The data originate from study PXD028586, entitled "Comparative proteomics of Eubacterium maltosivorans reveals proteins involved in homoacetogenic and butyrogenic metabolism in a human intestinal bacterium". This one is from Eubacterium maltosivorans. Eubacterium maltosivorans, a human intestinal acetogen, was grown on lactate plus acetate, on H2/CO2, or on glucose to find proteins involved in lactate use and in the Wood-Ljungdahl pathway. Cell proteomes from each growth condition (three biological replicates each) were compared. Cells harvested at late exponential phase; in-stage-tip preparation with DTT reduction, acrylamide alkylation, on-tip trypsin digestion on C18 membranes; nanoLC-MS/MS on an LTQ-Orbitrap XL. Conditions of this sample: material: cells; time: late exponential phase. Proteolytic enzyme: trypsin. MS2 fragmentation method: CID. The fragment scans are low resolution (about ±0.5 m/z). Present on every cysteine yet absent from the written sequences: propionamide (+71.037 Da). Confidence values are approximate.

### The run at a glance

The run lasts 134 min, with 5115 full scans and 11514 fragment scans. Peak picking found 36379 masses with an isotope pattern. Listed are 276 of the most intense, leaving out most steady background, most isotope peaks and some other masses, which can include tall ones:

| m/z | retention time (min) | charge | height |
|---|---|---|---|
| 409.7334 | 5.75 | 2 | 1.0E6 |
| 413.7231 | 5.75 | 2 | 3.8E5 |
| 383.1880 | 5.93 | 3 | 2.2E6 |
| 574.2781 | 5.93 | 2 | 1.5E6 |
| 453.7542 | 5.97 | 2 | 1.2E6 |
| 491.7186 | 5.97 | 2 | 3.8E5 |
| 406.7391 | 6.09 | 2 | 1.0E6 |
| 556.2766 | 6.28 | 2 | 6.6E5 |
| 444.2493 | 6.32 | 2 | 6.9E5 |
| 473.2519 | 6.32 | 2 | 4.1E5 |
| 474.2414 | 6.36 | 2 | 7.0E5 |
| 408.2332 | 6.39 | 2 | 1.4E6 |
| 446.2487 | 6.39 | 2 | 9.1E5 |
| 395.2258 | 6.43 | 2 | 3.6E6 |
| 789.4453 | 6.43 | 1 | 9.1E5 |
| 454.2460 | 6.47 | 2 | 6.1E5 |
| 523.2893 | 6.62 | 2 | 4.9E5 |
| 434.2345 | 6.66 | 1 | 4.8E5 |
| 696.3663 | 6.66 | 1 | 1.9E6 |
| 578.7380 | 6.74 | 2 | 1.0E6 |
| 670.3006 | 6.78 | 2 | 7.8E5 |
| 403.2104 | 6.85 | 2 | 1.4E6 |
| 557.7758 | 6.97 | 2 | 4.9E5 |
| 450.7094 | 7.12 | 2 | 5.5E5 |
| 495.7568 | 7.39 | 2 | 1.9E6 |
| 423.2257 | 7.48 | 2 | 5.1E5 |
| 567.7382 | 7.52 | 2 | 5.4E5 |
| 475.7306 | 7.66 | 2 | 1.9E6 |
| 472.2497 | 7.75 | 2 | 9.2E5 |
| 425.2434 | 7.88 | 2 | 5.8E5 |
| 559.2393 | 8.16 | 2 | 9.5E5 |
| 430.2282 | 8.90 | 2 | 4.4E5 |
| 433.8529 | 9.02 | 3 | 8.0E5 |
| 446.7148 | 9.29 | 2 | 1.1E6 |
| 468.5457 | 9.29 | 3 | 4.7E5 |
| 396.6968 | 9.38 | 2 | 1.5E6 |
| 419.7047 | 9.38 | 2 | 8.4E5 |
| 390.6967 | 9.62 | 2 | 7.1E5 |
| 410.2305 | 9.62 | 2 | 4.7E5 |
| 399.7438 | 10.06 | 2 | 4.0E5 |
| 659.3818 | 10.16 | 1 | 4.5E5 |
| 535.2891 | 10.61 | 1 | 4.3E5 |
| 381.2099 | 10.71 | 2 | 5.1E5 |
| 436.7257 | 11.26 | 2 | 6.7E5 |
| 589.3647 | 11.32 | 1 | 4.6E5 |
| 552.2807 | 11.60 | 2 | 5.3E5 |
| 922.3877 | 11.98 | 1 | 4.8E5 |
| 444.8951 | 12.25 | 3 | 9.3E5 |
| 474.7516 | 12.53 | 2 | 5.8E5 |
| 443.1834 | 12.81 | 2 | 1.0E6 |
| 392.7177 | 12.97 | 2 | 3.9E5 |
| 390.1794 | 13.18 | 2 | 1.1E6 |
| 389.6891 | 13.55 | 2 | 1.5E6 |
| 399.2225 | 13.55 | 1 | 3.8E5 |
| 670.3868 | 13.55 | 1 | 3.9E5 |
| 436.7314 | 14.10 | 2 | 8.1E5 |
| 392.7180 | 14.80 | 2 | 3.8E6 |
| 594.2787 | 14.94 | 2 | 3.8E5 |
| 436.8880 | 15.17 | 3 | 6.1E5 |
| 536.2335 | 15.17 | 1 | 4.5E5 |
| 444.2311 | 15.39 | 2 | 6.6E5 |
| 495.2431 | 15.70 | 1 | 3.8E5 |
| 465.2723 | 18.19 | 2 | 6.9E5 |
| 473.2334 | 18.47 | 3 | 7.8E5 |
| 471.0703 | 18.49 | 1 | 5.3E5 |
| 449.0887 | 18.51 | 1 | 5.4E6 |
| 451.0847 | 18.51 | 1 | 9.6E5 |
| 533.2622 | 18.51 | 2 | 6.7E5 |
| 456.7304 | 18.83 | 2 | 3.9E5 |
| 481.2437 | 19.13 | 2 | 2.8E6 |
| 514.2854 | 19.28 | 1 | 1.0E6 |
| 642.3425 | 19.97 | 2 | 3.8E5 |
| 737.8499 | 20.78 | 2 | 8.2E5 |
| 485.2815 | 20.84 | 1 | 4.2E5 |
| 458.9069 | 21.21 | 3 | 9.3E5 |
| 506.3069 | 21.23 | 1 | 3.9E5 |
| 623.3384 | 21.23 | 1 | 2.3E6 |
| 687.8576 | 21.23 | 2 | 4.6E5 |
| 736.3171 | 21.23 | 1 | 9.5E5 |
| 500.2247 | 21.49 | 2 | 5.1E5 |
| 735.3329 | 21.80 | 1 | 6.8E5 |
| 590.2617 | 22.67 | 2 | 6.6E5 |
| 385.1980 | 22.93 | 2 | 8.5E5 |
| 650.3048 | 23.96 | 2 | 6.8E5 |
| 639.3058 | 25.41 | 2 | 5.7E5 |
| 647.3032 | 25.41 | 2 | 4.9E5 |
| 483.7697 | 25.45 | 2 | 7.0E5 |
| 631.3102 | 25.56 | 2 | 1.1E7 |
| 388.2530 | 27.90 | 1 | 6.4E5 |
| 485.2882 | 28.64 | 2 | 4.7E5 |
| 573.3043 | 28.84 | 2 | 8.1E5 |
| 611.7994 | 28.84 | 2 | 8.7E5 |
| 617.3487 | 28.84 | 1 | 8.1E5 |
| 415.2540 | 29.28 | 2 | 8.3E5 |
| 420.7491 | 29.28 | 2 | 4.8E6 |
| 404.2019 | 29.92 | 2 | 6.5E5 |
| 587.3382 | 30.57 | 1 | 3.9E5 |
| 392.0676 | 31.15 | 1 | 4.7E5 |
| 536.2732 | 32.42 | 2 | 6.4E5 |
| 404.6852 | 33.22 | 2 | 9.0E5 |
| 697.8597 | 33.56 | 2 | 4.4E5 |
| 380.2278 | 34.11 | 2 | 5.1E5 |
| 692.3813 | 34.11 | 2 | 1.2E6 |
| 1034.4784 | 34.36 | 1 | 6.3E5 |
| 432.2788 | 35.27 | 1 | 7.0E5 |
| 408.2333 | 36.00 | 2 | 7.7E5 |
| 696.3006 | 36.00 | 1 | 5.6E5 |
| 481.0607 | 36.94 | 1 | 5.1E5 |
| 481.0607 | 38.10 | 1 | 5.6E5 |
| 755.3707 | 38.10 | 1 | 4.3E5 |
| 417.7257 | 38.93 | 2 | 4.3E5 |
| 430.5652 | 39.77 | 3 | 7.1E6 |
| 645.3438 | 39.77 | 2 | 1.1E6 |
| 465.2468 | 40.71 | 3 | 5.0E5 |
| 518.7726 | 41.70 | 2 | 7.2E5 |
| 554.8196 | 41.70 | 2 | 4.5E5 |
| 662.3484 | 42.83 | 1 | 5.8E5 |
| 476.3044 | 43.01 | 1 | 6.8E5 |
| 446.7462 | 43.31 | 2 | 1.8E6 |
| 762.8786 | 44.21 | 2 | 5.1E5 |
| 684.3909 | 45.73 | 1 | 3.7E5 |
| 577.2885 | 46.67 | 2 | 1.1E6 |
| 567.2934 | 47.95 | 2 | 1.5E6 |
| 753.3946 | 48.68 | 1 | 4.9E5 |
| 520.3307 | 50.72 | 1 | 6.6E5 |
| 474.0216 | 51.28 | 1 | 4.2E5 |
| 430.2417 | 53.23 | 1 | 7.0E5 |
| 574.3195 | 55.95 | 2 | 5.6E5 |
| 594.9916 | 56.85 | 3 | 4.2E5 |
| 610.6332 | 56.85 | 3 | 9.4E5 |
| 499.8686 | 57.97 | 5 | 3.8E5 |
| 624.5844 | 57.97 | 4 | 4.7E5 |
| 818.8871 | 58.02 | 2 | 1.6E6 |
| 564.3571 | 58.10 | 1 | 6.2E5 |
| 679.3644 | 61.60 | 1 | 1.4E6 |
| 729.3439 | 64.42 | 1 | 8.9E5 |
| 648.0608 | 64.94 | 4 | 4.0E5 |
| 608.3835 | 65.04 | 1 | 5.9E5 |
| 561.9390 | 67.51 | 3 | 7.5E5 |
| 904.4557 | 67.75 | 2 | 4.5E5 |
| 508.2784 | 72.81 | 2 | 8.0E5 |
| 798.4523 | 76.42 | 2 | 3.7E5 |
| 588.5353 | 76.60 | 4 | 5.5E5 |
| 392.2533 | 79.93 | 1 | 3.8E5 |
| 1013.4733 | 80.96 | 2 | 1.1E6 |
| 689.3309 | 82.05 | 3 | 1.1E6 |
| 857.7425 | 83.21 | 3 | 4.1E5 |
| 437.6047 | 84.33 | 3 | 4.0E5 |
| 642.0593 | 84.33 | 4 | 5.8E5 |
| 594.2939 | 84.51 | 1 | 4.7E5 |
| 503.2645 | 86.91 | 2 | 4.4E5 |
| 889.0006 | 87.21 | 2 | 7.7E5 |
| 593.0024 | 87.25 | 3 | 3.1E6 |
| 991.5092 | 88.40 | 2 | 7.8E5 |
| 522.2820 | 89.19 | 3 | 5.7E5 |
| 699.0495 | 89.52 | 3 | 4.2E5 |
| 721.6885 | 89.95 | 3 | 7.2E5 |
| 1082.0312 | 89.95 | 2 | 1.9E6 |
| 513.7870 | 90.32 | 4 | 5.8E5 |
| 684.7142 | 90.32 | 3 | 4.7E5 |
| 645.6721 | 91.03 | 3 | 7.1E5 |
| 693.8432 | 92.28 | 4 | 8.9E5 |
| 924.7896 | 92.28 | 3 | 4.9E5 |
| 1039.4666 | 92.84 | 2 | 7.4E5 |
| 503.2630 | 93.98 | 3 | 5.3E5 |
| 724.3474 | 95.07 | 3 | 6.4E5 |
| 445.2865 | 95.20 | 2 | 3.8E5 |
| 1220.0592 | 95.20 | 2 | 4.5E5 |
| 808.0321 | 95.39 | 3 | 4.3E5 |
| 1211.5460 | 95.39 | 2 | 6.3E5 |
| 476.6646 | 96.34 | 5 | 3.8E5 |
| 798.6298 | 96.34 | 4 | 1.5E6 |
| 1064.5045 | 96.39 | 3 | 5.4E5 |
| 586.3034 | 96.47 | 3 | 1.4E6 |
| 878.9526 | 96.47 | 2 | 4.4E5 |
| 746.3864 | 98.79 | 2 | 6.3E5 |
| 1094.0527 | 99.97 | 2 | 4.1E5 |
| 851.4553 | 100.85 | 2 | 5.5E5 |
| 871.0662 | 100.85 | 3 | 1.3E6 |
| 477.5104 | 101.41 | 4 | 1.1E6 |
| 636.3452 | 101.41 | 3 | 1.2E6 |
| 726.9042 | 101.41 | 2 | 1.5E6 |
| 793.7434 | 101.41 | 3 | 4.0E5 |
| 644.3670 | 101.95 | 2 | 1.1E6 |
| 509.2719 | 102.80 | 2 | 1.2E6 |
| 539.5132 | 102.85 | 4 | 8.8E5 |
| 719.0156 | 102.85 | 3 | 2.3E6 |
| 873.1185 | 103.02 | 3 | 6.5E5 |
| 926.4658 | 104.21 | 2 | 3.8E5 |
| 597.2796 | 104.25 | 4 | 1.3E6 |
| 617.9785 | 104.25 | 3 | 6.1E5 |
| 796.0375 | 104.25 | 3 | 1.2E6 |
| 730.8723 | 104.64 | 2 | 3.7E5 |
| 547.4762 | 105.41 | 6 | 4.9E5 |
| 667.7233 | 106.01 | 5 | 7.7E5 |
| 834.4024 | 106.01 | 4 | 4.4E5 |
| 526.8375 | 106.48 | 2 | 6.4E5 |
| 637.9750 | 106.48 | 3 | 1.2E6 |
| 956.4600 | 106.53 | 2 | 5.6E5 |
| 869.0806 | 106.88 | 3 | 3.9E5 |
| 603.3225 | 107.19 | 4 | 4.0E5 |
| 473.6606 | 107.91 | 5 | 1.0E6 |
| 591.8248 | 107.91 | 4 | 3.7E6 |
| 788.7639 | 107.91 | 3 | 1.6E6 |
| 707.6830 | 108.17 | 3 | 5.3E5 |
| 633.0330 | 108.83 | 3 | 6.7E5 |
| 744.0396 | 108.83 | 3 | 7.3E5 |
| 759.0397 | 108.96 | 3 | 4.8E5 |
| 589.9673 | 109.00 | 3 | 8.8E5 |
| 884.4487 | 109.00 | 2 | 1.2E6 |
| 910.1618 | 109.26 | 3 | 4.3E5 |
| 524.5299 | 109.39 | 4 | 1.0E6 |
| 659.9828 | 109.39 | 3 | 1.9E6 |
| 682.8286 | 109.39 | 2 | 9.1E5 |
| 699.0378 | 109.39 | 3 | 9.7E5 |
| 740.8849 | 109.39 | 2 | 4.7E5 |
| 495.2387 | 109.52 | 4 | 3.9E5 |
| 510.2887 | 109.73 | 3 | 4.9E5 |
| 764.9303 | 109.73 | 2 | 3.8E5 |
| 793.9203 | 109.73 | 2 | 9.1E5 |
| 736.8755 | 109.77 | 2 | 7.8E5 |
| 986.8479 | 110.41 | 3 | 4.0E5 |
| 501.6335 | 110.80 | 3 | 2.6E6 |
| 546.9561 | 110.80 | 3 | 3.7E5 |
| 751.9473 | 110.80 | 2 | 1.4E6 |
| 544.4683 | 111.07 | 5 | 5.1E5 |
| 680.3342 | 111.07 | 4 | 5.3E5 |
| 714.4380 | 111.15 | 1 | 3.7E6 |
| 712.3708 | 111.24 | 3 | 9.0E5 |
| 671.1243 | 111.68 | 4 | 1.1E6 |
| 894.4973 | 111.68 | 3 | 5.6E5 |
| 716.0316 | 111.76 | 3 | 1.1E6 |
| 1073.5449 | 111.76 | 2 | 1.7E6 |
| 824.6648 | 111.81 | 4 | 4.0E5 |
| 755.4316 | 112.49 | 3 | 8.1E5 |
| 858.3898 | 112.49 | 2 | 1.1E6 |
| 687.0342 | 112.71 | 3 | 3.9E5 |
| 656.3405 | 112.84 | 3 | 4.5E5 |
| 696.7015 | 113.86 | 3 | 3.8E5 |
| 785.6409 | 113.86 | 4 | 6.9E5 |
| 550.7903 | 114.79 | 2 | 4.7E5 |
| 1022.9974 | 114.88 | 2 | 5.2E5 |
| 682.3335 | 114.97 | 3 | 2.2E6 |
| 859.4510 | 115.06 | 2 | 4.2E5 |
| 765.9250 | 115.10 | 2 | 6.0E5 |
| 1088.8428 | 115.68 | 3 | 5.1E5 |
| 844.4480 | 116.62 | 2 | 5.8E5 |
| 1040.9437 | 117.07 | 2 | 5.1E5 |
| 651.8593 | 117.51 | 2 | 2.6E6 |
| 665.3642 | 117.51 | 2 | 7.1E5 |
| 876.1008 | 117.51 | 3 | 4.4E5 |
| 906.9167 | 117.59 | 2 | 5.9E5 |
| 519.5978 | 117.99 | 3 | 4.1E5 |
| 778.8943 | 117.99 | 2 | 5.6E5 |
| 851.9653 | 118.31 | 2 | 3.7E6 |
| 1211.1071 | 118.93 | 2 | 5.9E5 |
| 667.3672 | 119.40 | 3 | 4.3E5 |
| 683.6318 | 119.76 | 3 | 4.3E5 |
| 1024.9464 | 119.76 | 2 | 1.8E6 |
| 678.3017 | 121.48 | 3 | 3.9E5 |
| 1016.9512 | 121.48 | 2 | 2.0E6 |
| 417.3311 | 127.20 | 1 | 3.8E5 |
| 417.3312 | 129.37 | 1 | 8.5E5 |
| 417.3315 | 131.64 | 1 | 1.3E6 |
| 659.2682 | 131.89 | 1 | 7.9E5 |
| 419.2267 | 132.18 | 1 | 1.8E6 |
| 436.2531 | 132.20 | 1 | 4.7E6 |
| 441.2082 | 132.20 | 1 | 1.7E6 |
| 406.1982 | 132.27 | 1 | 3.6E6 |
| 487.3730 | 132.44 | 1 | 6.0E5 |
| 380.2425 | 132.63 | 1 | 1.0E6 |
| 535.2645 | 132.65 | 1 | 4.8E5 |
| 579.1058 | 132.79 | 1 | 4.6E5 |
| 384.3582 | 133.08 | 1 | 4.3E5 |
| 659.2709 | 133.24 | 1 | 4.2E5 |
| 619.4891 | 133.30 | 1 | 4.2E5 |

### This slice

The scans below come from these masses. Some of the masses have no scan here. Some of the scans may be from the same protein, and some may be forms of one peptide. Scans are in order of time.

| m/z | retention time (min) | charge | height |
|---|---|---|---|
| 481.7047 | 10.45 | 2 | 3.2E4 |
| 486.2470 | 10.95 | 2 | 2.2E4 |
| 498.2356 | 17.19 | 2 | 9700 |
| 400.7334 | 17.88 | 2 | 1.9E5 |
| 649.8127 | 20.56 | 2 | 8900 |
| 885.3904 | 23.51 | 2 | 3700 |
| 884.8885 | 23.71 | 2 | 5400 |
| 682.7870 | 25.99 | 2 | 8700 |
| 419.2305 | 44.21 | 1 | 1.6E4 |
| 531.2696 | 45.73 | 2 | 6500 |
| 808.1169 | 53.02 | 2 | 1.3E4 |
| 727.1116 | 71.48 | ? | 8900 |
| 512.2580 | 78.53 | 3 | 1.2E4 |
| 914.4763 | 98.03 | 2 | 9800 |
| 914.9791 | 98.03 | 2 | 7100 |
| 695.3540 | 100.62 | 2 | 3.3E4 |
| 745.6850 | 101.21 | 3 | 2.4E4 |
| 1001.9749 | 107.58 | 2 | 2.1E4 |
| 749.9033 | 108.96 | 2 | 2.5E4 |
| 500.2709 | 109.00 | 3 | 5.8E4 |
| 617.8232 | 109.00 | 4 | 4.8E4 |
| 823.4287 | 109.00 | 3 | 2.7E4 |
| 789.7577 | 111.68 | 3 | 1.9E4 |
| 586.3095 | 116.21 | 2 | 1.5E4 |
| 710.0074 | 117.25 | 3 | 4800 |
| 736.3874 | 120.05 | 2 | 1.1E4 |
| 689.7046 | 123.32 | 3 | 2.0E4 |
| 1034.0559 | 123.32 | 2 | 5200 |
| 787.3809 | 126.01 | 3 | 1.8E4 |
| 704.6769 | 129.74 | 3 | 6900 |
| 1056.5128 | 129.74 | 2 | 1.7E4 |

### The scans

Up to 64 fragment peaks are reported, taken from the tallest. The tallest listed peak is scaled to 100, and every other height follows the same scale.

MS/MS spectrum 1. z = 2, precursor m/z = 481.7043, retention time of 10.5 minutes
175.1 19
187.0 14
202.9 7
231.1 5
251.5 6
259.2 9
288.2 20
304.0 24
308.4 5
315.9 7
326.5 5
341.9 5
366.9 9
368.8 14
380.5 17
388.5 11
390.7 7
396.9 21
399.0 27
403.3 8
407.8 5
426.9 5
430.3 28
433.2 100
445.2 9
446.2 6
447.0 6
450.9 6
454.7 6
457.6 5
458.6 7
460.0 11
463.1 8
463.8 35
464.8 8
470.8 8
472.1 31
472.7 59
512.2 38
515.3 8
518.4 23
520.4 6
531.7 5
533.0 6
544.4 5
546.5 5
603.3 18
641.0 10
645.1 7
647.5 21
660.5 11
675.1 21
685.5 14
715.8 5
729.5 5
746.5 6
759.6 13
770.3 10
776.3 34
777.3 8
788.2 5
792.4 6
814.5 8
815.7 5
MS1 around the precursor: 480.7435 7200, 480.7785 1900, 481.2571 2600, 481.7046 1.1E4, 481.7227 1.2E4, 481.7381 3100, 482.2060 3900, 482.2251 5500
Best candidate: ADEEDDIR [0.99]
From: Dihydroxyacetone kinase subunit DhaK (CPZ25_014550, A0A4P9CD33)
Labelled peaks:
| m/z | ion |
|---|---|
| 175.1 | y1 |
| 288.2 | y2 |
| 403.3 | y3 |
| 518.4 | y4 |
| 647.5 | y5 |
| 776.3 | y6 |
| 187.0 | b2 |
| 445.2 | b4 |
| 675.1 | b6 |
| 788.2 | b7 |
| 770.3 | b7-H2O |
| 472.7 | precursor-H2O 2+ |
| 777.3 | y6 13C |

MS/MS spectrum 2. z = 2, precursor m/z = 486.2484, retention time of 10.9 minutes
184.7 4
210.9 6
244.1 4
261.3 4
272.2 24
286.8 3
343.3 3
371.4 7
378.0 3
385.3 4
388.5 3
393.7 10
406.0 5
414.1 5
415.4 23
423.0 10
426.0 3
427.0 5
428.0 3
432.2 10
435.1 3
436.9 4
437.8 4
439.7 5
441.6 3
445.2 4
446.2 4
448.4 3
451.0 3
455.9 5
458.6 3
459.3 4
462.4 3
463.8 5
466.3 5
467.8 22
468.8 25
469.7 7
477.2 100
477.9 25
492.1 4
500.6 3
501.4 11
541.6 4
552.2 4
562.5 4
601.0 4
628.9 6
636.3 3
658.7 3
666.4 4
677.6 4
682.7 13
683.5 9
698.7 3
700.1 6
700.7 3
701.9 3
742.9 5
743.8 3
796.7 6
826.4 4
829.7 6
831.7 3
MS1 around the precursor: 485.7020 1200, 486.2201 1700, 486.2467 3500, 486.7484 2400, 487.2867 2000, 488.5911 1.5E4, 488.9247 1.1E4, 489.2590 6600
Best candidate: AASGGENIPR [0.95]
From: NAD glycohydrolase translocation F5/8 type C domain-containing protein (CPZ25_003315, A0A4P9C4V5)
Labelled peaks:
| m/z | ion |
|---|---|
| 272.2 | y2 |
| 385.3 | y3 |
| 415.4 | y8 2+ |
| 477.2 | precursor-H2O 2+ |

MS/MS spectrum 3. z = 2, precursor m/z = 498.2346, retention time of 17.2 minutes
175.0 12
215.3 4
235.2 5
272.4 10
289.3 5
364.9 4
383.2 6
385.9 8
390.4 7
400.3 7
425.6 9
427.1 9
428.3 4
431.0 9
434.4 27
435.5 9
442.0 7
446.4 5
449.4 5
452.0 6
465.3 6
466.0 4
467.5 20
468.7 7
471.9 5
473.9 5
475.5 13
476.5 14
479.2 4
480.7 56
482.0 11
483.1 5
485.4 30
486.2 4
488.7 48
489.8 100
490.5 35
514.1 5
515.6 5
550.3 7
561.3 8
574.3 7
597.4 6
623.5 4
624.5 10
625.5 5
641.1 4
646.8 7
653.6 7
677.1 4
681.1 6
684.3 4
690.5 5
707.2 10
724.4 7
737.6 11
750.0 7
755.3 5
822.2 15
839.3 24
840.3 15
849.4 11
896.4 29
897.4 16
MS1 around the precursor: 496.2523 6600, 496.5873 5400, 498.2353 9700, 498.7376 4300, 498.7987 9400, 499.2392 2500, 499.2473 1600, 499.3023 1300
Best candidate: VGDYDEAVK [0.99]
From: UDP-N-acetylmuramoylalanine--D-glutamate ligase (murD, A0A2A5TG47)
Labelled peaks:
| m/z | ion |
|---|---|
| 561.3 | y5 |
| 724.4 | y6 |
| 839.3 | y7 |
| 896.4 | y8 |
| 550.3 | b5 |
| 849.4 | b8 |
| 707.2 | y6-NH3 |
| 840.3 | y7 13C |
| 897.4 | y8 13C |

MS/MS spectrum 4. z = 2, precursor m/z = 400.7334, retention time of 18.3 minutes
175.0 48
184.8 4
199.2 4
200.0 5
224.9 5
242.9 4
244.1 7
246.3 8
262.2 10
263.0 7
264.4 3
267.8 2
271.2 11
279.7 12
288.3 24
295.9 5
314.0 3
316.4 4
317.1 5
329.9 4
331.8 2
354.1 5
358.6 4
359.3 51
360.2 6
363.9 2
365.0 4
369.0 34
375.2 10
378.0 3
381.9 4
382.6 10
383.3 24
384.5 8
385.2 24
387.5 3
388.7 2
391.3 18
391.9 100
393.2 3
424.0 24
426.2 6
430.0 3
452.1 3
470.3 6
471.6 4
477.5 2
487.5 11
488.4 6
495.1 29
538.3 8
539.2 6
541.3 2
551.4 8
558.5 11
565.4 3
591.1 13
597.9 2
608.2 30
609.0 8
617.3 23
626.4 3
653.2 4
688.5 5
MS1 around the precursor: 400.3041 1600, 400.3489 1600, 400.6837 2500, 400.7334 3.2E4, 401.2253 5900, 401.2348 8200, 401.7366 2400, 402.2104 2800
Best candidate: ELAQAIR [0.75]
From: Ubiquinone biosynthesis protein COQ7 (CPZ25_011890, A0A4V1GM44), if the peptide is right
Labelled peaks:
| m/z | ion |
|---|---|
| 175.0 | y1 |
| 288.3 | y2 |
| 359.3 | y3 |
| 487.5 | y4 |
| 558.5 | y5 |
| 279.7 | y5 2+ |
| 626.4 | b6 |
| 271.2 | y2-NH3 |
| 391.9 | precursor-H2O 2+ |
| 360.2 | y3 13C |

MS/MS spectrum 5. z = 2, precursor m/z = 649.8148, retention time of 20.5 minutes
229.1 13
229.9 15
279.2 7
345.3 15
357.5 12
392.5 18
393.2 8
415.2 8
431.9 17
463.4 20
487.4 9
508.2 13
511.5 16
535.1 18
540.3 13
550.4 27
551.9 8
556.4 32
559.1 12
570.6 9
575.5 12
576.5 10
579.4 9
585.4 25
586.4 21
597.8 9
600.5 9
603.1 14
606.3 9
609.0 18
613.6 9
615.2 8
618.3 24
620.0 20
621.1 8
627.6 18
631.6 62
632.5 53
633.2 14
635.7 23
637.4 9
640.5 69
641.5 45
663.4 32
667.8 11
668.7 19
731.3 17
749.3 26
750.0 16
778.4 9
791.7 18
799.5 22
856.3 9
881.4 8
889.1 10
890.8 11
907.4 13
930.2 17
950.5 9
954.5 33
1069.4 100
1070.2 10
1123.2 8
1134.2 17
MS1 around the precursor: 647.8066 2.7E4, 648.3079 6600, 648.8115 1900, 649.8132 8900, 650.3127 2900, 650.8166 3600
Best candidate: TQDYQISASSAK [0.99]
From: NAD glycohydrolase translocation F5/8 type C domain-containing protein (CPZ25_003315, A0A4P9C4V5)
Labelled peaks:
| m/z | ion |
|---|---|
| 392.5 | y4 |
| 463.4 | y5 |
| 550.4 | y6 |
| 663.4 | y7 |
| 791.7 | y8 |
| 954.5 | y9 |
| 1069.4 | y10 |
| 345.3 | b3 |
| 508.2 | b4 |
| 749.3 | b6 |
| 907.4 | b8 |
| 618.3 | b5-H2O |
| 640.5 | precursor-H2O 2+ |
| 1070.2 | y10 13C |

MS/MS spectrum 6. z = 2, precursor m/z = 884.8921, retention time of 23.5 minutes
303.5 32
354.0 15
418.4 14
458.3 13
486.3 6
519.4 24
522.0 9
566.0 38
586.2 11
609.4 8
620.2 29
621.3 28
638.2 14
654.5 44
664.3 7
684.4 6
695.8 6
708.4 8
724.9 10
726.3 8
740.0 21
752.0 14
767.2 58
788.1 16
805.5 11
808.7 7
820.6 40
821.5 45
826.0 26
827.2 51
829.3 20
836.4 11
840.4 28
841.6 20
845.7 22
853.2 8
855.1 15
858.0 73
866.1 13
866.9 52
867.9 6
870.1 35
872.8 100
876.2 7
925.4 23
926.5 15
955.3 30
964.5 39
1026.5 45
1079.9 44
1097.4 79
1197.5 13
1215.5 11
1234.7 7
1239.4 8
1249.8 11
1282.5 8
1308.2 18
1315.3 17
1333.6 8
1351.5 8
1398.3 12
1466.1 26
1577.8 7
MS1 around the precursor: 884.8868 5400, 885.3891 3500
Best candidate: ENQDNAATGTFTTDQR [0.99]
From: Phage major capsid protein (CPZ25_007030, A0A4P9C6I5)
Labelled peaks:
| m/z | ion |
|---|---|
| 418.4 | y3 |
| 519.4 | y4 |
| 620.2 | y5 |
| 767.2 | y6 |
| 925.4 | y8 |
| 1026.5 | y9 |
| 1097.4 | y10 |
| 1282.5 | y12 |
| 820.6 | y15 2+ |
| 1351.5 | b13 |
| 354.0 | b3-H2O |
| 726.3 | b7-NH3 |
| 1333.6 | b13-H2O |
| 1577.8 | b15-NH3 |
| 926.5 | y8 13C |

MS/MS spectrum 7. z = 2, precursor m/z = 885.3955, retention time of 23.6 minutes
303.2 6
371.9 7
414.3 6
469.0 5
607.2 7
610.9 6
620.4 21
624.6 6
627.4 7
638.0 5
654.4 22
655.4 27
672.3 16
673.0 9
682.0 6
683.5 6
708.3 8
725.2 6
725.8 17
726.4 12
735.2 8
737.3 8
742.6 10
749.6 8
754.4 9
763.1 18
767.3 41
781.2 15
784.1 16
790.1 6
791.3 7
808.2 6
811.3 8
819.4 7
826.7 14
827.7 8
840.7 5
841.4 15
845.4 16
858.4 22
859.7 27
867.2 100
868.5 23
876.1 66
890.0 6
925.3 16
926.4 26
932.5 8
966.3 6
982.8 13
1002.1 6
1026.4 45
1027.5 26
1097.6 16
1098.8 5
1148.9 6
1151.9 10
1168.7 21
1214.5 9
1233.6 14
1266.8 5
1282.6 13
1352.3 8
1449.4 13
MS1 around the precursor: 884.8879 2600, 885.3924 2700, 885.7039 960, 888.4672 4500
Best candidate: ENQDNAATGTFTTDQR via the M+1 peak [0.99]
From: Phage major capsid protein (CPZ25_007030, A0A4P9C6I5)
Labelled peaks:
| m/z | ion |
|---|---|
| 303.2 | y2 |
| 620.4 | y5 |
| 767.3 | y6 |
| 925.3 | y8 |
| 1026.4 | y9 |
| 1097.6 | y10 |
| 1168.7 | y11 |
| 1282.6 | y12 |
| 672.3 | b6 |
| 754.4 | y14-H2O 2+ |
| 654.4 | b6-H2O |
| 655.4 | b6-NH3 |
| 725.2 | b7-H2O |
| 726.4 | b7-NH3 |
| 1233.6 | b12-NH3 |
| 876.1 | precursor-H2O 2+ |
| 1027.5 | y9 13C |

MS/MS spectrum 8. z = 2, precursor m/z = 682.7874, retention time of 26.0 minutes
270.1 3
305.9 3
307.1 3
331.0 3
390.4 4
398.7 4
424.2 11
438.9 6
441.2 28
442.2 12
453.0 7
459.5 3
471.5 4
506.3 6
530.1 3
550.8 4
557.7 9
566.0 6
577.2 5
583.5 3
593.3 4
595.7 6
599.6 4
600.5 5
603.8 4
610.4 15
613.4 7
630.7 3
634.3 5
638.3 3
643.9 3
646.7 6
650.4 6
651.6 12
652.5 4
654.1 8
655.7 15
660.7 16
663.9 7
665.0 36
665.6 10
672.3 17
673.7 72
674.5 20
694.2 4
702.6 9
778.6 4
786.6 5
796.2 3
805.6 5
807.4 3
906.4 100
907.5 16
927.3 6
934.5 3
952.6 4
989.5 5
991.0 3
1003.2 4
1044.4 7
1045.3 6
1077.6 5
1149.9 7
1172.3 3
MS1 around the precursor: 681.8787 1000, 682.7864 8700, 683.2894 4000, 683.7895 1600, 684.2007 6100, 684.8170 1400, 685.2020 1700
Best candidate: GTGDQPDDEFGAR [0.99]
From: Adenylosuccinate synthetase (purA, A0A4P9C7V0)
Labelled peaks:
| m/z | ion |
|---|---|
| 694.2 | y6 |
| 906.4 | y8 |
| 331.0 | b4 |
| 441.2 | b5-H2O |
| 1044.4 | b10-H2O |
| 673.7 | precursor-H2O 2+ |
| 907.5 | y8 13C |

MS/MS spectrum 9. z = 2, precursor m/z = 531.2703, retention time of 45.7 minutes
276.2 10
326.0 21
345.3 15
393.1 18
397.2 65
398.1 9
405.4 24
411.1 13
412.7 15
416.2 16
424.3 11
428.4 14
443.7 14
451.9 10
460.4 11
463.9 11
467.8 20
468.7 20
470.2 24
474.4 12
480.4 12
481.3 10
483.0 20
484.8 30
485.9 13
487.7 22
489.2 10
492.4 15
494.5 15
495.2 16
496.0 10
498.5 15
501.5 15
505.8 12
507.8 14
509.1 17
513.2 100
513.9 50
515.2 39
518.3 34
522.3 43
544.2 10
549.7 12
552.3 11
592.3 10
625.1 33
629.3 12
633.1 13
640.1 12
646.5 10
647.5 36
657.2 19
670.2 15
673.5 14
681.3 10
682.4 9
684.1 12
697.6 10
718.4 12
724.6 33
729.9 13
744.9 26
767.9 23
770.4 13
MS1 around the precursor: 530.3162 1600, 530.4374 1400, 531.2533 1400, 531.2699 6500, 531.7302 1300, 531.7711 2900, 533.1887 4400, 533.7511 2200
Best candidate: ETLAELEEK [0.99]
From: UDP-N-acetylmuramoylalanine--D-glutamate ligase (murD, A0A2A5TG47)
Labelled peaks:
| m/z | ion |
|---|---|
| 276.2 | y2 |
| 405.4 | y3 |
| 518.3 | y4 |
| 647.5 | y5 |
| 718.4 | y6 |
| 544.2 | b5 |
| 522.3 | precursor-H2O 2+ |

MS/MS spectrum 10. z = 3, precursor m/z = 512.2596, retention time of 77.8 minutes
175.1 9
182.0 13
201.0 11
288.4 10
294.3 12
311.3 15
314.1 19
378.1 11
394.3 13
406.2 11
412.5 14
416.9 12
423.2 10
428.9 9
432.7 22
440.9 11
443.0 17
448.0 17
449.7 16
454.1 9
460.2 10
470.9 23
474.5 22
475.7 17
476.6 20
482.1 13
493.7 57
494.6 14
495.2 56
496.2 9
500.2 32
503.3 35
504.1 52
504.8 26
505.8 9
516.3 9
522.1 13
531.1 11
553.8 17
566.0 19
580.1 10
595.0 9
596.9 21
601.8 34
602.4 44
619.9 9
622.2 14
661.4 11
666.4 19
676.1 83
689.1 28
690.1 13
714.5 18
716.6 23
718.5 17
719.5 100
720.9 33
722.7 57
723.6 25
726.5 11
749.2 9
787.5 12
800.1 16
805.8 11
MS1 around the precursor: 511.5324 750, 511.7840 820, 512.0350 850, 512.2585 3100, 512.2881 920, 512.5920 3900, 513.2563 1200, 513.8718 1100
Best candidate: PSFGDPFAANVERK [0.99]
From: Ubiquinone biosynthesis protein COQ7 (CPZ25_011890, A0A4V1GM44)
Labelled peaks:
| m/z | ion |
|---|---|
| 716.6 | y6 |
| 787.5 | y7 |
| 394.3 | y7 2+ |
| 602.4 | y11 2+ |
| 676.1 | y12 2+ |
| 719.5 | y13 2+ |

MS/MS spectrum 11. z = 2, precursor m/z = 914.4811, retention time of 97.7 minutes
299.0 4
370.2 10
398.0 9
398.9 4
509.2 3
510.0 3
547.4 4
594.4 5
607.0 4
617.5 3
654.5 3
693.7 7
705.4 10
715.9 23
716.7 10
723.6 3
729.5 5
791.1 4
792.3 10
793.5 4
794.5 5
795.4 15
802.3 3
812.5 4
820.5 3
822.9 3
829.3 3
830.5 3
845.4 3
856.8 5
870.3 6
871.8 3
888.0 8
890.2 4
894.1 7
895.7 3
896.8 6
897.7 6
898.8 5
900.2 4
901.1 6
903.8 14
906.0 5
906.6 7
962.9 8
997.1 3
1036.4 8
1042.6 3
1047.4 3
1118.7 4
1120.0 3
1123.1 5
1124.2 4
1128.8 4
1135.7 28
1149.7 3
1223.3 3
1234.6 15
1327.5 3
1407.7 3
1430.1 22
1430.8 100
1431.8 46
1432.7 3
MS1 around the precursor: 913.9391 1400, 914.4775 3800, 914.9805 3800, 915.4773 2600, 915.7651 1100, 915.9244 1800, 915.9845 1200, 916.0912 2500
Best candidate: LAGGVPVVVDTDPENAFK [0.99]
From: Aminotransferase (CPZ25_008170, A0A4P9C7F4)
Labelled peaks:
| m/z | ion |
|---|---|
| 705.4 | y6 |
| 820.5 | y7 |
| 1036.4 | y9 |
| 1135.7 | y10 |
| 1234.6 | y11 |
| 1430.8 | y13 |
| 715.9 | y13 2+ |
| 299.0 | b4 |
| 398.0 | b5 |
| 594.4 | b7 |
| 792.3 | b9 |
| 802.3 | y7-H2O |
| 370.2 | a5 |
| 398.9 | b5 13C |
| 1431.8 | y13 13C |

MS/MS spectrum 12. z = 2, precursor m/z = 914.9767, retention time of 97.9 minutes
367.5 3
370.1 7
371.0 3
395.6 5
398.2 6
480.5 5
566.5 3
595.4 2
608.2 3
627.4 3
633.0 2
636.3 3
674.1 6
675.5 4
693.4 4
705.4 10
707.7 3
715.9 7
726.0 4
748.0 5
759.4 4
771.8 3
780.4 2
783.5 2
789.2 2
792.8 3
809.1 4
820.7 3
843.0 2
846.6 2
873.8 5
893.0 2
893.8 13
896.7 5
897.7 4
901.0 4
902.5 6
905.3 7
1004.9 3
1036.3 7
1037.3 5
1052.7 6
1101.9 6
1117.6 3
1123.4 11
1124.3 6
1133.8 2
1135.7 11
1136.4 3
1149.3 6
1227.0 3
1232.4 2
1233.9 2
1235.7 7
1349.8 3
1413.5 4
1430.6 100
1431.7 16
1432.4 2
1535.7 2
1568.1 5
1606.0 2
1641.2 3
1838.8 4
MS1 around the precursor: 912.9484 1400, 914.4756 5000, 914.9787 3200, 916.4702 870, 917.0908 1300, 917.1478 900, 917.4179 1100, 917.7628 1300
Best candidate: LAGGVPVVVDTDPENAFK via the M+1 peak [0.90]
From: Aminotransferase (CPZ25_008170, A0A4P9C7F4)
Labelled peaks:
| m/z | ion |
|---|---|
| 608.2 | y5 |
| 705.4 | y6 |
| 1036.3 | y9 |
| 1135.7 | y10 |
| 1430.6 | y13 |
| 715.9 | y13 2+ |
| 398.2 | b5 |
| 693.4 | b8 |
| 1123.4 | b12 |
| 1349.8 | b14 |
| 1117.6 | y10-H2O |
| 675.5 | b8-H2O |
| 370.1 | a5 |
| 1037.3 | y9 13C |
| 1124.3 | b12 13C |
| 1431.7 | y13 13C |

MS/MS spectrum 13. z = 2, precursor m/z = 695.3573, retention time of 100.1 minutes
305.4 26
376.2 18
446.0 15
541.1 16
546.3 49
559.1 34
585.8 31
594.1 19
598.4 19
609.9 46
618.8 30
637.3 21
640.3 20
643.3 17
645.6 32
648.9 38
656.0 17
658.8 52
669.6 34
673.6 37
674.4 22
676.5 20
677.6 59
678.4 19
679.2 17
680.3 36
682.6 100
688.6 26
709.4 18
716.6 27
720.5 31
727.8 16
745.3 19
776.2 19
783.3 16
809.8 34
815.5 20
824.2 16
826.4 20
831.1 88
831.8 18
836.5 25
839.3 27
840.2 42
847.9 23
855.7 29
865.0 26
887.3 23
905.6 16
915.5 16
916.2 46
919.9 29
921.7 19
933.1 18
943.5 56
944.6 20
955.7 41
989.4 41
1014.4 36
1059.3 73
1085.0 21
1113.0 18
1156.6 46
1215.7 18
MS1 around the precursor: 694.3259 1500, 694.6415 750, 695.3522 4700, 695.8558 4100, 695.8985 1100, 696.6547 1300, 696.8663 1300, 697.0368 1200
Best candidate: AMGADLDAVVAAASK [0.99]
From: Dihydroxyacetone kinase subunit DhaK (CPZ25_014550, A0A4P9CD33)
Labelled peaks:
| m/z | ion |
|---|---|
| 305.4 | y3 |
| 376.2 | y4 |
| 546.3 | y6 |
| 645.6 | y7 |
| 716.6 | y8 |
| 1059.3 | y11 |
| 446.0 | b5 |
| 559.1 | b6 |
| 745.3 | b8 |
| 943.5 | b10 |
| 1014.4 | b11 |
| 1156.6 | b13 |
| 541.1 | b6-H2O |
| 826.4 | b9-H2O |

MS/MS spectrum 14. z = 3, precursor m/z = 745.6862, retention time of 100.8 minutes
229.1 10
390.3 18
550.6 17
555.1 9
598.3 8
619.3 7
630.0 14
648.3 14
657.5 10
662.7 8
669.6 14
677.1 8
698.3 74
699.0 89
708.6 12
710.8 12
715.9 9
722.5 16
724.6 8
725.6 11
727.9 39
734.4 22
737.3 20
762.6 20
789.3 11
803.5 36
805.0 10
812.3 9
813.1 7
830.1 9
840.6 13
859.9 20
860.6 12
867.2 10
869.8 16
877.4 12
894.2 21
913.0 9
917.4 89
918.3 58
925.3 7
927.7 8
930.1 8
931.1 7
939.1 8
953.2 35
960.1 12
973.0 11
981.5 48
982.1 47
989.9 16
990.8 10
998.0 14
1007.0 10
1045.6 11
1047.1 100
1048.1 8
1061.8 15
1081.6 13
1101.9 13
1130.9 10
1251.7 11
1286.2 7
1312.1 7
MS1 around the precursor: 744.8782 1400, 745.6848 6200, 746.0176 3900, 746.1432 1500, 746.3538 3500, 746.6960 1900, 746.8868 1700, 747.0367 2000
Best candidate: AAMGADLDAVVAAASKCNDNTR [0.90]
From: Dihydroxyacetone kinase subunit DhaK (CPZ25_014550, A0A4P9CD33)
Labelled peaks:
| m/z | ion |
|---|---|
| 390.3 | y3 |
| 619.3 | y5 |
| 710.8 | y13 2+ |
| 803.5 | y15 2+ |
| 859.9 | y16 2+ |
| 917.4 | y17 2+ |
| 953.2 | y18 2+ |
| 981.5 | y19 2+ |
| 1047.1 | y20 2+ |
| 698.3 | y20 3+ |

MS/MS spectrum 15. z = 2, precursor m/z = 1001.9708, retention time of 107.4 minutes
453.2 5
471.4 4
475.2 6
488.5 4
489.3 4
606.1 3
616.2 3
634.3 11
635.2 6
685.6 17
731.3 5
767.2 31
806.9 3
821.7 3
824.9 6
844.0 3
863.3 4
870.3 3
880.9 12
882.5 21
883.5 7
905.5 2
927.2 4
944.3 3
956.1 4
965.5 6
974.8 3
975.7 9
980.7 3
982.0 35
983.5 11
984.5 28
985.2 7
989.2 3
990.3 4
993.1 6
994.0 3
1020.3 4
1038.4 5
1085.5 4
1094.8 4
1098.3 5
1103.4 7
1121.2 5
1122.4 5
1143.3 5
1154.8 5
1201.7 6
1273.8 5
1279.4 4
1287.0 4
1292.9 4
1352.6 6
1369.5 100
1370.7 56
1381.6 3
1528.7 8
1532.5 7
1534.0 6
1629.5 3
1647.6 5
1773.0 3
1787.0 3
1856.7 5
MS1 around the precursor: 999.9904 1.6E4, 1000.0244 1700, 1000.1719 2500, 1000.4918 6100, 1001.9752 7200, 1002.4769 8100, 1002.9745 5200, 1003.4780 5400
Best candidate: ELLDYPCDTPYFTQVK [0.99]
From: Dihydroxyacetone kinase subunit DhaK (CPZ25_014550, A0A4P9CD33)
Labelled peaks:
| m/z | ion |
|---|---|
| 475.2 | y4 |
| 882.5 | y7 |
| 983.5 | y8 |
| 1369.5 | y11 |
| 685.6 | y11 2+ |
| 767.2 | y12 2+ |
| 880.9 | y14 2+ |
| 634.3 | b5 |
| 731.3 | b6 |
| 905.5 | b7 |
| 1020.3 | b8 |
| 1381.6 | b11 |
| 1528.7 | b12 |
| 1856.7 | b15 |
| 965.5 | y8-H2O |
| 1352.6 | y11-NH3 |
| 453.2 | b4-H2O |
| 616.2 | b5-H2O |
| 1103.4 | b9-H2O |
| 993.1 | precursor-H2O 2+ |
| 635.2 | b5 13C |
| 883.5 | y7 13C |

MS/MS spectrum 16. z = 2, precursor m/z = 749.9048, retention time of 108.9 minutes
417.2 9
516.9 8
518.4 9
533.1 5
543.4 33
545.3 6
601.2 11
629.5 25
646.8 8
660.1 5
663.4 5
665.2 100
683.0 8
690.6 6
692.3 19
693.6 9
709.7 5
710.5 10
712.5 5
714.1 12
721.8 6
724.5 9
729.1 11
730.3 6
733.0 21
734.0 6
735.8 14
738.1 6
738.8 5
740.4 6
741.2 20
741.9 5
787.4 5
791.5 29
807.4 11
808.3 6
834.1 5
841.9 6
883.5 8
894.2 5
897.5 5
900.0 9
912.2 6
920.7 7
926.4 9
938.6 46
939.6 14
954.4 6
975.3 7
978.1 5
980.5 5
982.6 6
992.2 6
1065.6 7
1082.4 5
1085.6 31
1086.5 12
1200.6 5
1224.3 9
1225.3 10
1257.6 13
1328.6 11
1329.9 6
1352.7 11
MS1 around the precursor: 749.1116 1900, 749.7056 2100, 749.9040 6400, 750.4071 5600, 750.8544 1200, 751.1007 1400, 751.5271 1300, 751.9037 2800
Best candidate: GIAGDFFVFKAAGAK [0.99]
From: Dihydroxyacetone kinase subunit DhaK (CPZ25_014550, A0A4P9CD33)
Labelled peaks:
| m/z | ion |
|---|---|
| 417.2 | y5 |
| 545.3 | y6 |
| 692.3 | y7 |
| 791.5 | y8 |
| 938.6 | y9 |
| 1085.6 | y10 |
| 543.4 | y10 2+ |
| 1200.6 | y11 |
| 601.2 | y11 2+ |
| 1257.6 | y12 |
| 629.5 | y12 2+ |
| 1328.6 | y13 |
| 665.2 | y13 2+ |
| 807.4 | b8 |
| 954.4 | b9 |
| 1082.4 | b10 |
| 1352.7 | b14 |
| 1065.6 | b10-NH3 |
| 533.1 | a6 |
| 741.2 | precursor-H2O 2+ |
| 808.3 | b8 13C |
| 939.6 | y9 13C |
| 1086.5 | y10 13C |

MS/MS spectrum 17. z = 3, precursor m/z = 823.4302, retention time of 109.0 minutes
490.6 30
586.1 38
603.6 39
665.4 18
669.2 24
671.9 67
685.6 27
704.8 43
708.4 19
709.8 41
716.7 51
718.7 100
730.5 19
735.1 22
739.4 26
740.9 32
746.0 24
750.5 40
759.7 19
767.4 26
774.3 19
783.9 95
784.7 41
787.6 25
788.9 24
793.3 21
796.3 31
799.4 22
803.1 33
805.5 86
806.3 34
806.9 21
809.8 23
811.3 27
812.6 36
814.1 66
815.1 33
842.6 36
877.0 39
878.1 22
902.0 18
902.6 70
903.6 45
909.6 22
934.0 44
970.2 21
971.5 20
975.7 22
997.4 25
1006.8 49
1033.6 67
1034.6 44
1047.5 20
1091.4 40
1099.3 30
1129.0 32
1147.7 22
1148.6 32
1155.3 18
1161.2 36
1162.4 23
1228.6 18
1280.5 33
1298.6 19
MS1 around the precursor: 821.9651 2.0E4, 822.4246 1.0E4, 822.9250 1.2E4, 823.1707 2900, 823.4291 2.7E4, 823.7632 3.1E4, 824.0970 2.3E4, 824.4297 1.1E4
Best candidate: VLEDIRDEEKAHMGELTTLLR [0.99]
From: Ubiquinone biosynthesis protein COQ7 (CPZ25_011890, A0A4V1GM44)
Labelled peaks:
| m/z | ion |
|---|---|
| 603.6 | y5 |
| 716.7 | y6 |
| 902.6 | y8 |
| 1033.6 | y9 |
| 586.1 | y10 2+ |
| 685.6 | y12 2+ |
| 1006.8 | y17 2+ |
| 1129.0 | y19 2+ |
| 1298.6 | b11 |
| 718.7 | b12 2+ |
| 783.9 | b13 2+ |
| 812.6 | b14 2+ |
| 877.0 | b15 2+ |
| 1091.4 | b19 2+ |
| 1147.7 | b20 2+ |
| 708.4 | b6-H2O |
| 903.6 | y8 13C |

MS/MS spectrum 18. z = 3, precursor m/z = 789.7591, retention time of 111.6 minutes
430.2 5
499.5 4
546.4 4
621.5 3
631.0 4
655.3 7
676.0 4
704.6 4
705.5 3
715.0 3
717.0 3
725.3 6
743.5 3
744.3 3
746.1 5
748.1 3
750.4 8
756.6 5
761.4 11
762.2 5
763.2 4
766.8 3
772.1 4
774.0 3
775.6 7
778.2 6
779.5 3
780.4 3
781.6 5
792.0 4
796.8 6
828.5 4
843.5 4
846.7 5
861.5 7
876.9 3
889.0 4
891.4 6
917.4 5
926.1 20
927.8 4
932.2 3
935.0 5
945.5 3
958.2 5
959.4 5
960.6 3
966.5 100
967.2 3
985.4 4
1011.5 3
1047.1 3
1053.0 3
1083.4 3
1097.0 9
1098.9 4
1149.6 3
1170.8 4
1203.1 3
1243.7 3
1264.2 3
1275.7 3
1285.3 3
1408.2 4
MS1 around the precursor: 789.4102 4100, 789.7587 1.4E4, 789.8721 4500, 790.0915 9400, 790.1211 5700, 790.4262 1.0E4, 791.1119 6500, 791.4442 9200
Best candidate: AVVLTDNRPEDVVLAEFPQVR [0.99]
From: UDP-N-acetylmuramoylalanine--D-glutamate ligase (murD, A0A2A5TG47)
Labelled peaks:
| m/z | ion |
|---|---|
| 775.6 | y6 |
| 966.5 | b9 |
| 655.3 | b12 2+ |
| 761.4 | b14 2+ |
| 861.5 | b16 2+ |
| 935.0 | b17 2+ |
| 1097.0 | b20 2+ |
| 926.1 | b17-H2O 2+ |

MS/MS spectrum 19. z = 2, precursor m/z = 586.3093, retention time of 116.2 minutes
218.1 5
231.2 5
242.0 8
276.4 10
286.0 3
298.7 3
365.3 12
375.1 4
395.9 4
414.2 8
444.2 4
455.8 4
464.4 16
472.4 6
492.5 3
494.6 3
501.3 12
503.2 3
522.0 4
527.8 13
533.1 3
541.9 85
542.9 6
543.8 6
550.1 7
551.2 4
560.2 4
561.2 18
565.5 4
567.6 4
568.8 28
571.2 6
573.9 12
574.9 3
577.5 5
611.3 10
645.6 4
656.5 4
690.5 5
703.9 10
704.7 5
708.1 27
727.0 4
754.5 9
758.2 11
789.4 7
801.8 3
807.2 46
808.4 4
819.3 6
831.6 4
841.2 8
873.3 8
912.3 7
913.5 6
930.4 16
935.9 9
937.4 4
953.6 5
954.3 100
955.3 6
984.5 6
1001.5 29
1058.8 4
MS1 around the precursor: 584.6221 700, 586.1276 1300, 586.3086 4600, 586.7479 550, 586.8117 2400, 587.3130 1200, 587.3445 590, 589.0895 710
Against scan 16, this peptide measures about 327.19 Da lighter. The peaks in common include scan 16's b8 and b9. Moved by the same mass: that scan's y6 to 218.1 (y2 here), y7 to 365.3 (y3 here), y8 to 464.4 (y4 here), y9 to 611.3 (y5 here), y10 to 758.2 (y6 here).
Best candidate: GIAGDFFVFKA [0.99]
From: Dihydroxyacetone kinase subunit DhaK (CPZ25_014550, A0A4P9CD33)
Labelled peaks:
| m/z | ion |
|---|---|
| 218.1 | y2 |
| 365.3 | y3 |
| 464.4 | y4 |
| 611.3 | y5 |
| 758.2 | y6 |
| 873.3 | y7 |
| 930.4 | y8 |
| 1001.5 | y9 |
| 501.3 | y9 2+ |
| 242.0 | b3 |
| 414.2 | b5 |
| 561.2 | b6 |
| 708.1 | b7 |
| 807.2 | b8 |
| 954.3 | b9 |
| 541.9 | b10 2+ |
| 912.3 | y8-H2O |
| 984.5 | y9-NH3 |
| 789.4 | b8-H2O |
| 808.4 | b8 13C |
| 955.3 | b9 13C |

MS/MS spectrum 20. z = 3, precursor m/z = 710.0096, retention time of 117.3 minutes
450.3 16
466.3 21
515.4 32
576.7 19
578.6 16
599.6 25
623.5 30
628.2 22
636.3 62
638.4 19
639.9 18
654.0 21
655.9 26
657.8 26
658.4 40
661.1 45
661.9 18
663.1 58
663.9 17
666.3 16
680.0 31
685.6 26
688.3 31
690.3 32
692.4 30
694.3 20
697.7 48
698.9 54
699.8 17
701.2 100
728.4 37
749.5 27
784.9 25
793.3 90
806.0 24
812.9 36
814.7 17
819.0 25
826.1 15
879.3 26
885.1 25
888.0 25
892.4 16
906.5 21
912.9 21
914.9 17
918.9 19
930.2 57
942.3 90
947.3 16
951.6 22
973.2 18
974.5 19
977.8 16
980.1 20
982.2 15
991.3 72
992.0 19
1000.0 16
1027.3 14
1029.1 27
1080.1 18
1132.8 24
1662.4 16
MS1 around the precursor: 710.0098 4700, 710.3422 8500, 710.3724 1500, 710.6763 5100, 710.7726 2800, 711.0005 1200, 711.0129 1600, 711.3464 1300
Best candidate: LINDPYDVVEEM[Oxidation]VEGYVK [0.90]
From: Dihydroxyacetone kinase subunit DhaK (CPZ25_014550, A0A4P9CD33)
Labelled peaks:
| m/z | ion |
|---|---|
| 466.3 | y4 |
| 694.3 | y6 |
| 599.6 | y10 2+ |
| 951.6 | y16 2+ |
| 930.2 | b8 |
| 515.4 | b9 2+ |
| 942.3 | b16 2+ |
| 991.3 | b17 2+ |

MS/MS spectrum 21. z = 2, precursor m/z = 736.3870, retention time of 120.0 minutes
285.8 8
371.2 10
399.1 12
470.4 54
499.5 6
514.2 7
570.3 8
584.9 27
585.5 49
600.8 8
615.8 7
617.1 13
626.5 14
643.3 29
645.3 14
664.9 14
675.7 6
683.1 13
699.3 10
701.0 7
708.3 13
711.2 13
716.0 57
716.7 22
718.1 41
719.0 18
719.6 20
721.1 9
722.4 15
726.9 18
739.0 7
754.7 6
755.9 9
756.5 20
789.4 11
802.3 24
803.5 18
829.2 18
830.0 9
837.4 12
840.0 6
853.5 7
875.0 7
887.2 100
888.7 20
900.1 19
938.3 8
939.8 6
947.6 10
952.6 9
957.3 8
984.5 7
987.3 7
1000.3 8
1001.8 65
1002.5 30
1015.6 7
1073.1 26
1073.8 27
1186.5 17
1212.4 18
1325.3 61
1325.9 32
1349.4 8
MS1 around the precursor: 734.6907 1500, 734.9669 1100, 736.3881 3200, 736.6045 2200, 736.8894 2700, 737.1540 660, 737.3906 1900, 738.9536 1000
Best candidate: DAVIDEIMDPILK [0.99]
From: Dihydroxyacetone kinase subunit DhaK (CPZ25_014550, A0A4P9CD33)
Labelled peaks:
| m/z | ion |
|---|---|
| 470.4 | y4 |
| 585.5 | y5 |
| 716.0 | y6 |
| 1073.8 | y9 |
| 1186.5 | y10 |
| 399.1 | b4 |
| 514.2 | b5 |
| 643.3 | b6 |
| 756.5 | b7 |
| 887.2 | b8 |
| 1002.5 | b9 |
| 1212.4 | b11 |
| 1325.9 | b12 |
| 699.3 | y6-NH3 |
| 984.5 | b9-H2O |
| 371.2 | a4 |

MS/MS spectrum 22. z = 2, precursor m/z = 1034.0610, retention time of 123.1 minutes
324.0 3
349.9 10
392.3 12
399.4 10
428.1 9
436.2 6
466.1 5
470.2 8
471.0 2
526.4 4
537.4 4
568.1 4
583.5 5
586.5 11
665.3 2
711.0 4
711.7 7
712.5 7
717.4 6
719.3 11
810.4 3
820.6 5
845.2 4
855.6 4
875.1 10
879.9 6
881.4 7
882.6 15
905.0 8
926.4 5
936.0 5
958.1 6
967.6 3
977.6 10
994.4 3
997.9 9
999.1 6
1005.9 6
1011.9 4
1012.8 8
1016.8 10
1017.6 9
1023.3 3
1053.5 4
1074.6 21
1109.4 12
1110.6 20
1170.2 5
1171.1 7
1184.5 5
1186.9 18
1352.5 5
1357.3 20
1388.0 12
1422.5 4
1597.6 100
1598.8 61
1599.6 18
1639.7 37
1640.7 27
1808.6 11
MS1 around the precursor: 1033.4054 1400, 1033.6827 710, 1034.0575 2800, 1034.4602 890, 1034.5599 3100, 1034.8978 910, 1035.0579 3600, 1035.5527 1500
Relative to scan 21, the neutral mass is about 595.35 Da heavier. Shared peaks include scan 21's y4. Shifted by that mass: that scan's b4 to 994.4 (b10 here), b5 to 1109.4 (b11 here), b9 to 1597.6 (b15 here).
Best candidate: GKIEPADAVIDEIMDPILK [0.90]
From: Dihydroxyacetone kinase subunit DhaK (CPZ25_014550, A0A4P9CD33)
Labelled peaks:
| m/z | ion |
|---|---|
| 470.2 | y4 |
| 537.4 | y9 2+ |
| 1639.7 | y15 |
| 428.1 | b4 |
| 881.4 | b9 |
| 994.4 | b10 |
| 1109.4 | b11 |
| 1597.6 | b15 |
| 1640.7 | y15 13C |

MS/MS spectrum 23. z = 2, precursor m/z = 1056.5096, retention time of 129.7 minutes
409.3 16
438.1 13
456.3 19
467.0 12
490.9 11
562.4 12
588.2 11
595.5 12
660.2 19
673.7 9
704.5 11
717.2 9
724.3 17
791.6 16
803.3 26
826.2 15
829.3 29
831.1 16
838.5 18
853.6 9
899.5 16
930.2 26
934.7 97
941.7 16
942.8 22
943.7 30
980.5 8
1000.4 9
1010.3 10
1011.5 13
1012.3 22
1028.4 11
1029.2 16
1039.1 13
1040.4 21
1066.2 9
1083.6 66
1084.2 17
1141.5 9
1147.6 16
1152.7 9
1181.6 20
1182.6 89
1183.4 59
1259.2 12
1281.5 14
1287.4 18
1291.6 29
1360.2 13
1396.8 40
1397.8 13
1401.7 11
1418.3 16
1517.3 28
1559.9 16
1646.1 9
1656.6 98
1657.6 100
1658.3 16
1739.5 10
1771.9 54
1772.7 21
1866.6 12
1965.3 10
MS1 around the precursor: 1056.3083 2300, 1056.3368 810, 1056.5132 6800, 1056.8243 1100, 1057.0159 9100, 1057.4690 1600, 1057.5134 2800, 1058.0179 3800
Best candidate: LINDPYDVVEEMVEGYVK [0.99]
From: Dihydroxyacetone kinase subunit DhaK (CPZ25_014550, A0A4P9CD33)
Labelled peaks:
| m/z | ion |
|---|---|
| 409.3 | y3 |
| 595.5 | y5 |
| 1083.6 | y9 |
| 1182.6 | y10 |
| 1281.5 | y11 |
| 1396.8 | y12 |
| 1559.9 | y13 |
| 1656.6 | y14 |
| 1771.9 | y15 |
| 943.7 | y16 2+ |
| 456.3 | b4 |
| 930.2 | b8 |
| 934.7 | y16-H2O 2+ |
| 438.1 | b4-H2O |
| 1011.5 | b9-H2O |
| 1141.5 | b10-NH3 |
| 1401.7 | b12-NH3 |
| 803.3 | a7 |
| 1397.8 | y12 13C |
| 1657.6 | y14 13C |
| 1772.7 | y15 13C |

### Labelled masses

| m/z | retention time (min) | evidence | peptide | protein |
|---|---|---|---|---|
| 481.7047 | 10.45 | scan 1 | ADEEDDIR | Dihydroxyacetone kinase subunit DhaK (A0A4P9CD33) |
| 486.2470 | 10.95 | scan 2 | AASGGENIPR | NAD glycohydrolase translocation F5/8 type C domain-containing protein (A0A4P9C4V5) |
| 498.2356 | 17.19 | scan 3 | VGDYDEAVK | murD |
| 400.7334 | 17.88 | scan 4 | ELAQAIR (uncertain) | Ubiquinone biosynthesis protein COQ7 (A0A4V1GM44), if the peptide is right |
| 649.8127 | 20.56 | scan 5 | TQDYQISASSAK | NAD glycohydrolase translocation F5/8 type C domain-containing protein (A0A4P9C4V5) |
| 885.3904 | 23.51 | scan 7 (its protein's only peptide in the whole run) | ENQDNAATGTFTTDQR via the M+1 peak | Phage major capsid protein (A0A4P9C6I5) (rests on one peptide) |
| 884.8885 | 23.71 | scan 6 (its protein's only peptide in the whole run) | ENQDNAATGTFTTDQR | Phage major capsid protein (A0A4P9C6I5) (rests on one peptide) |
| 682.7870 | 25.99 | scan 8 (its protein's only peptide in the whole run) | GTGDQPDDEFGAR | purA (rests on one peptide) |
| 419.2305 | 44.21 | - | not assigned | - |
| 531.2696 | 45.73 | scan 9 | ETLAELEEK | murD |
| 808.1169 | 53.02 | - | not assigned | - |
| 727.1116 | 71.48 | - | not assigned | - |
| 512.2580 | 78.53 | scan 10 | PSFGDPFAANVERK | Ubiquinone biosynthesis protein COQ7 (A0A4V1GM44) |
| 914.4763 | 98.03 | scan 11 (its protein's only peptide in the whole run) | LAGGVPVVVDTDPENAFK | Aminotransferase (A0A4P9C7F4) (rests on one peptide) |
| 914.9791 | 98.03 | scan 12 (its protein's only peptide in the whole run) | LAGGVPVVVDTDPENAFK via the M+1 peak | Aminotransferase (A0A4P9C7F4) (rests on one peptide) |
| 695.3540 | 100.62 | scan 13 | AMGADLDAVVAAASK | Dihydroxyacetone kinase subunit DhaK (A0A4P9CD33) |
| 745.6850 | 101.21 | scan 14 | AAMGADLDAVVAAASKCNDNTR | Dihydroxyacetone kinase subunit DhaK (A0A4P9CD33) |
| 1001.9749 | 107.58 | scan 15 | ELLDYPCDTPYFTQVK | Dihydroxyacetone kinase subunit DhaK (A0A4P9CD33) |
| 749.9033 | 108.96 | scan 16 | GIAGDFFVFKAAGAK | Dihydroxyacetone kinase subunit DhaK (A0A4P9CD33) |
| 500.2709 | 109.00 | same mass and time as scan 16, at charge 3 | GIAGDFFVFKAAGAK | Dihydroxyacetone kinase subunit DhaK (A0A4P9CD33) |
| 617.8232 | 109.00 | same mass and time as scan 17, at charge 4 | VLEDIRDEEKAHMGELTTLLR | Ubiquinone biosynthesis protein COQ7 (A0A4V1GM44) |
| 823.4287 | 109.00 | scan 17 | VLEDIRDEEKAHMGELTTLLR | Ubiquinone biosynthesis protein COQ7 (A0A4V1GM44) |
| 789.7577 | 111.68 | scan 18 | AVVLTDNRPEDVVLAEFPQVR | murD |
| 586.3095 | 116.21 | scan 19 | GIAGDFFVFKA | Dihydroxyacetone kinase subunit DhaK (A0A4P9CD33) |
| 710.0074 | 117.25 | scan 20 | LINDPYDVVEEM[Oxidation]VEGYVK | Dihydroxyacetone kinase subunit DhaK (A0A4P9CD33) |
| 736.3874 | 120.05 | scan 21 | DAVIDEIMDPILK | Dihydroxyacetone kinase subunit DhaK (A0A4P9CD33) |
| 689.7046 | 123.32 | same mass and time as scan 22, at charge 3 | GKIEPADAVIDEIMDPILK | Dihydroxyacetone kinase subunit DhaK (A0A4P9CD33) |
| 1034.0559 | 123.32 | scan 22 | GKIEPADAVIDEIMDPILK | Dihydroxyacetone kinase subunit DhaK (A0A4P9CD33) |
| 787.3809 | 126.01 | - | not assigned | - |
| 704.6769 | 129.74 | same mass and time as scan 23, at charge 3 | LINDPYDVVEEMVEGYVK | Dihydroxyacetone kinase subunit DhaK (A0A4P9CD33) |
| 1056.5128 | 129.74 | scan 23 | LINDPYDVVEEMVEGYVK | Dihydroxyacetone kinase subunit DhaK (A0A4P9CD33) |

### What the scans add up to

- Scans 1, 13, 14, 15, 16, 19, 20, 21, 22 and 23: 9 peptides of Dihydroxyacetone kinase subunit DhaK (CPZ25_014550, A0A4P9CD33). These scans cover residues 4-21, 125-132, 153-189, 230-248 and 321-336 of its 336 residues.
- Scans 2 and 5: 2 peptides of NAD glycohydrolase translocation F5/8 type C domain-containing protein (CPZ25_003315, A0A4P9C4V5). These scans cover residues 68-89 of its 225 residues.
- Scans 3, 9 and 18: 3 peptides of UDP-N-acetylmuramoylalanine--D-glutamate ligase (murD, A0A2A5TG47). These scans cover residues 27-56 and 406-414 of its 458 residues.
- Scans 10 and 17: 2 peptides of Ubiquinone biosynthesis protein COQ7 (CPZ25_011890, A0A4V1GM44). These scans cover residues 2-15 and 54-74 of its 121 residues. Scan 4 may belong here too.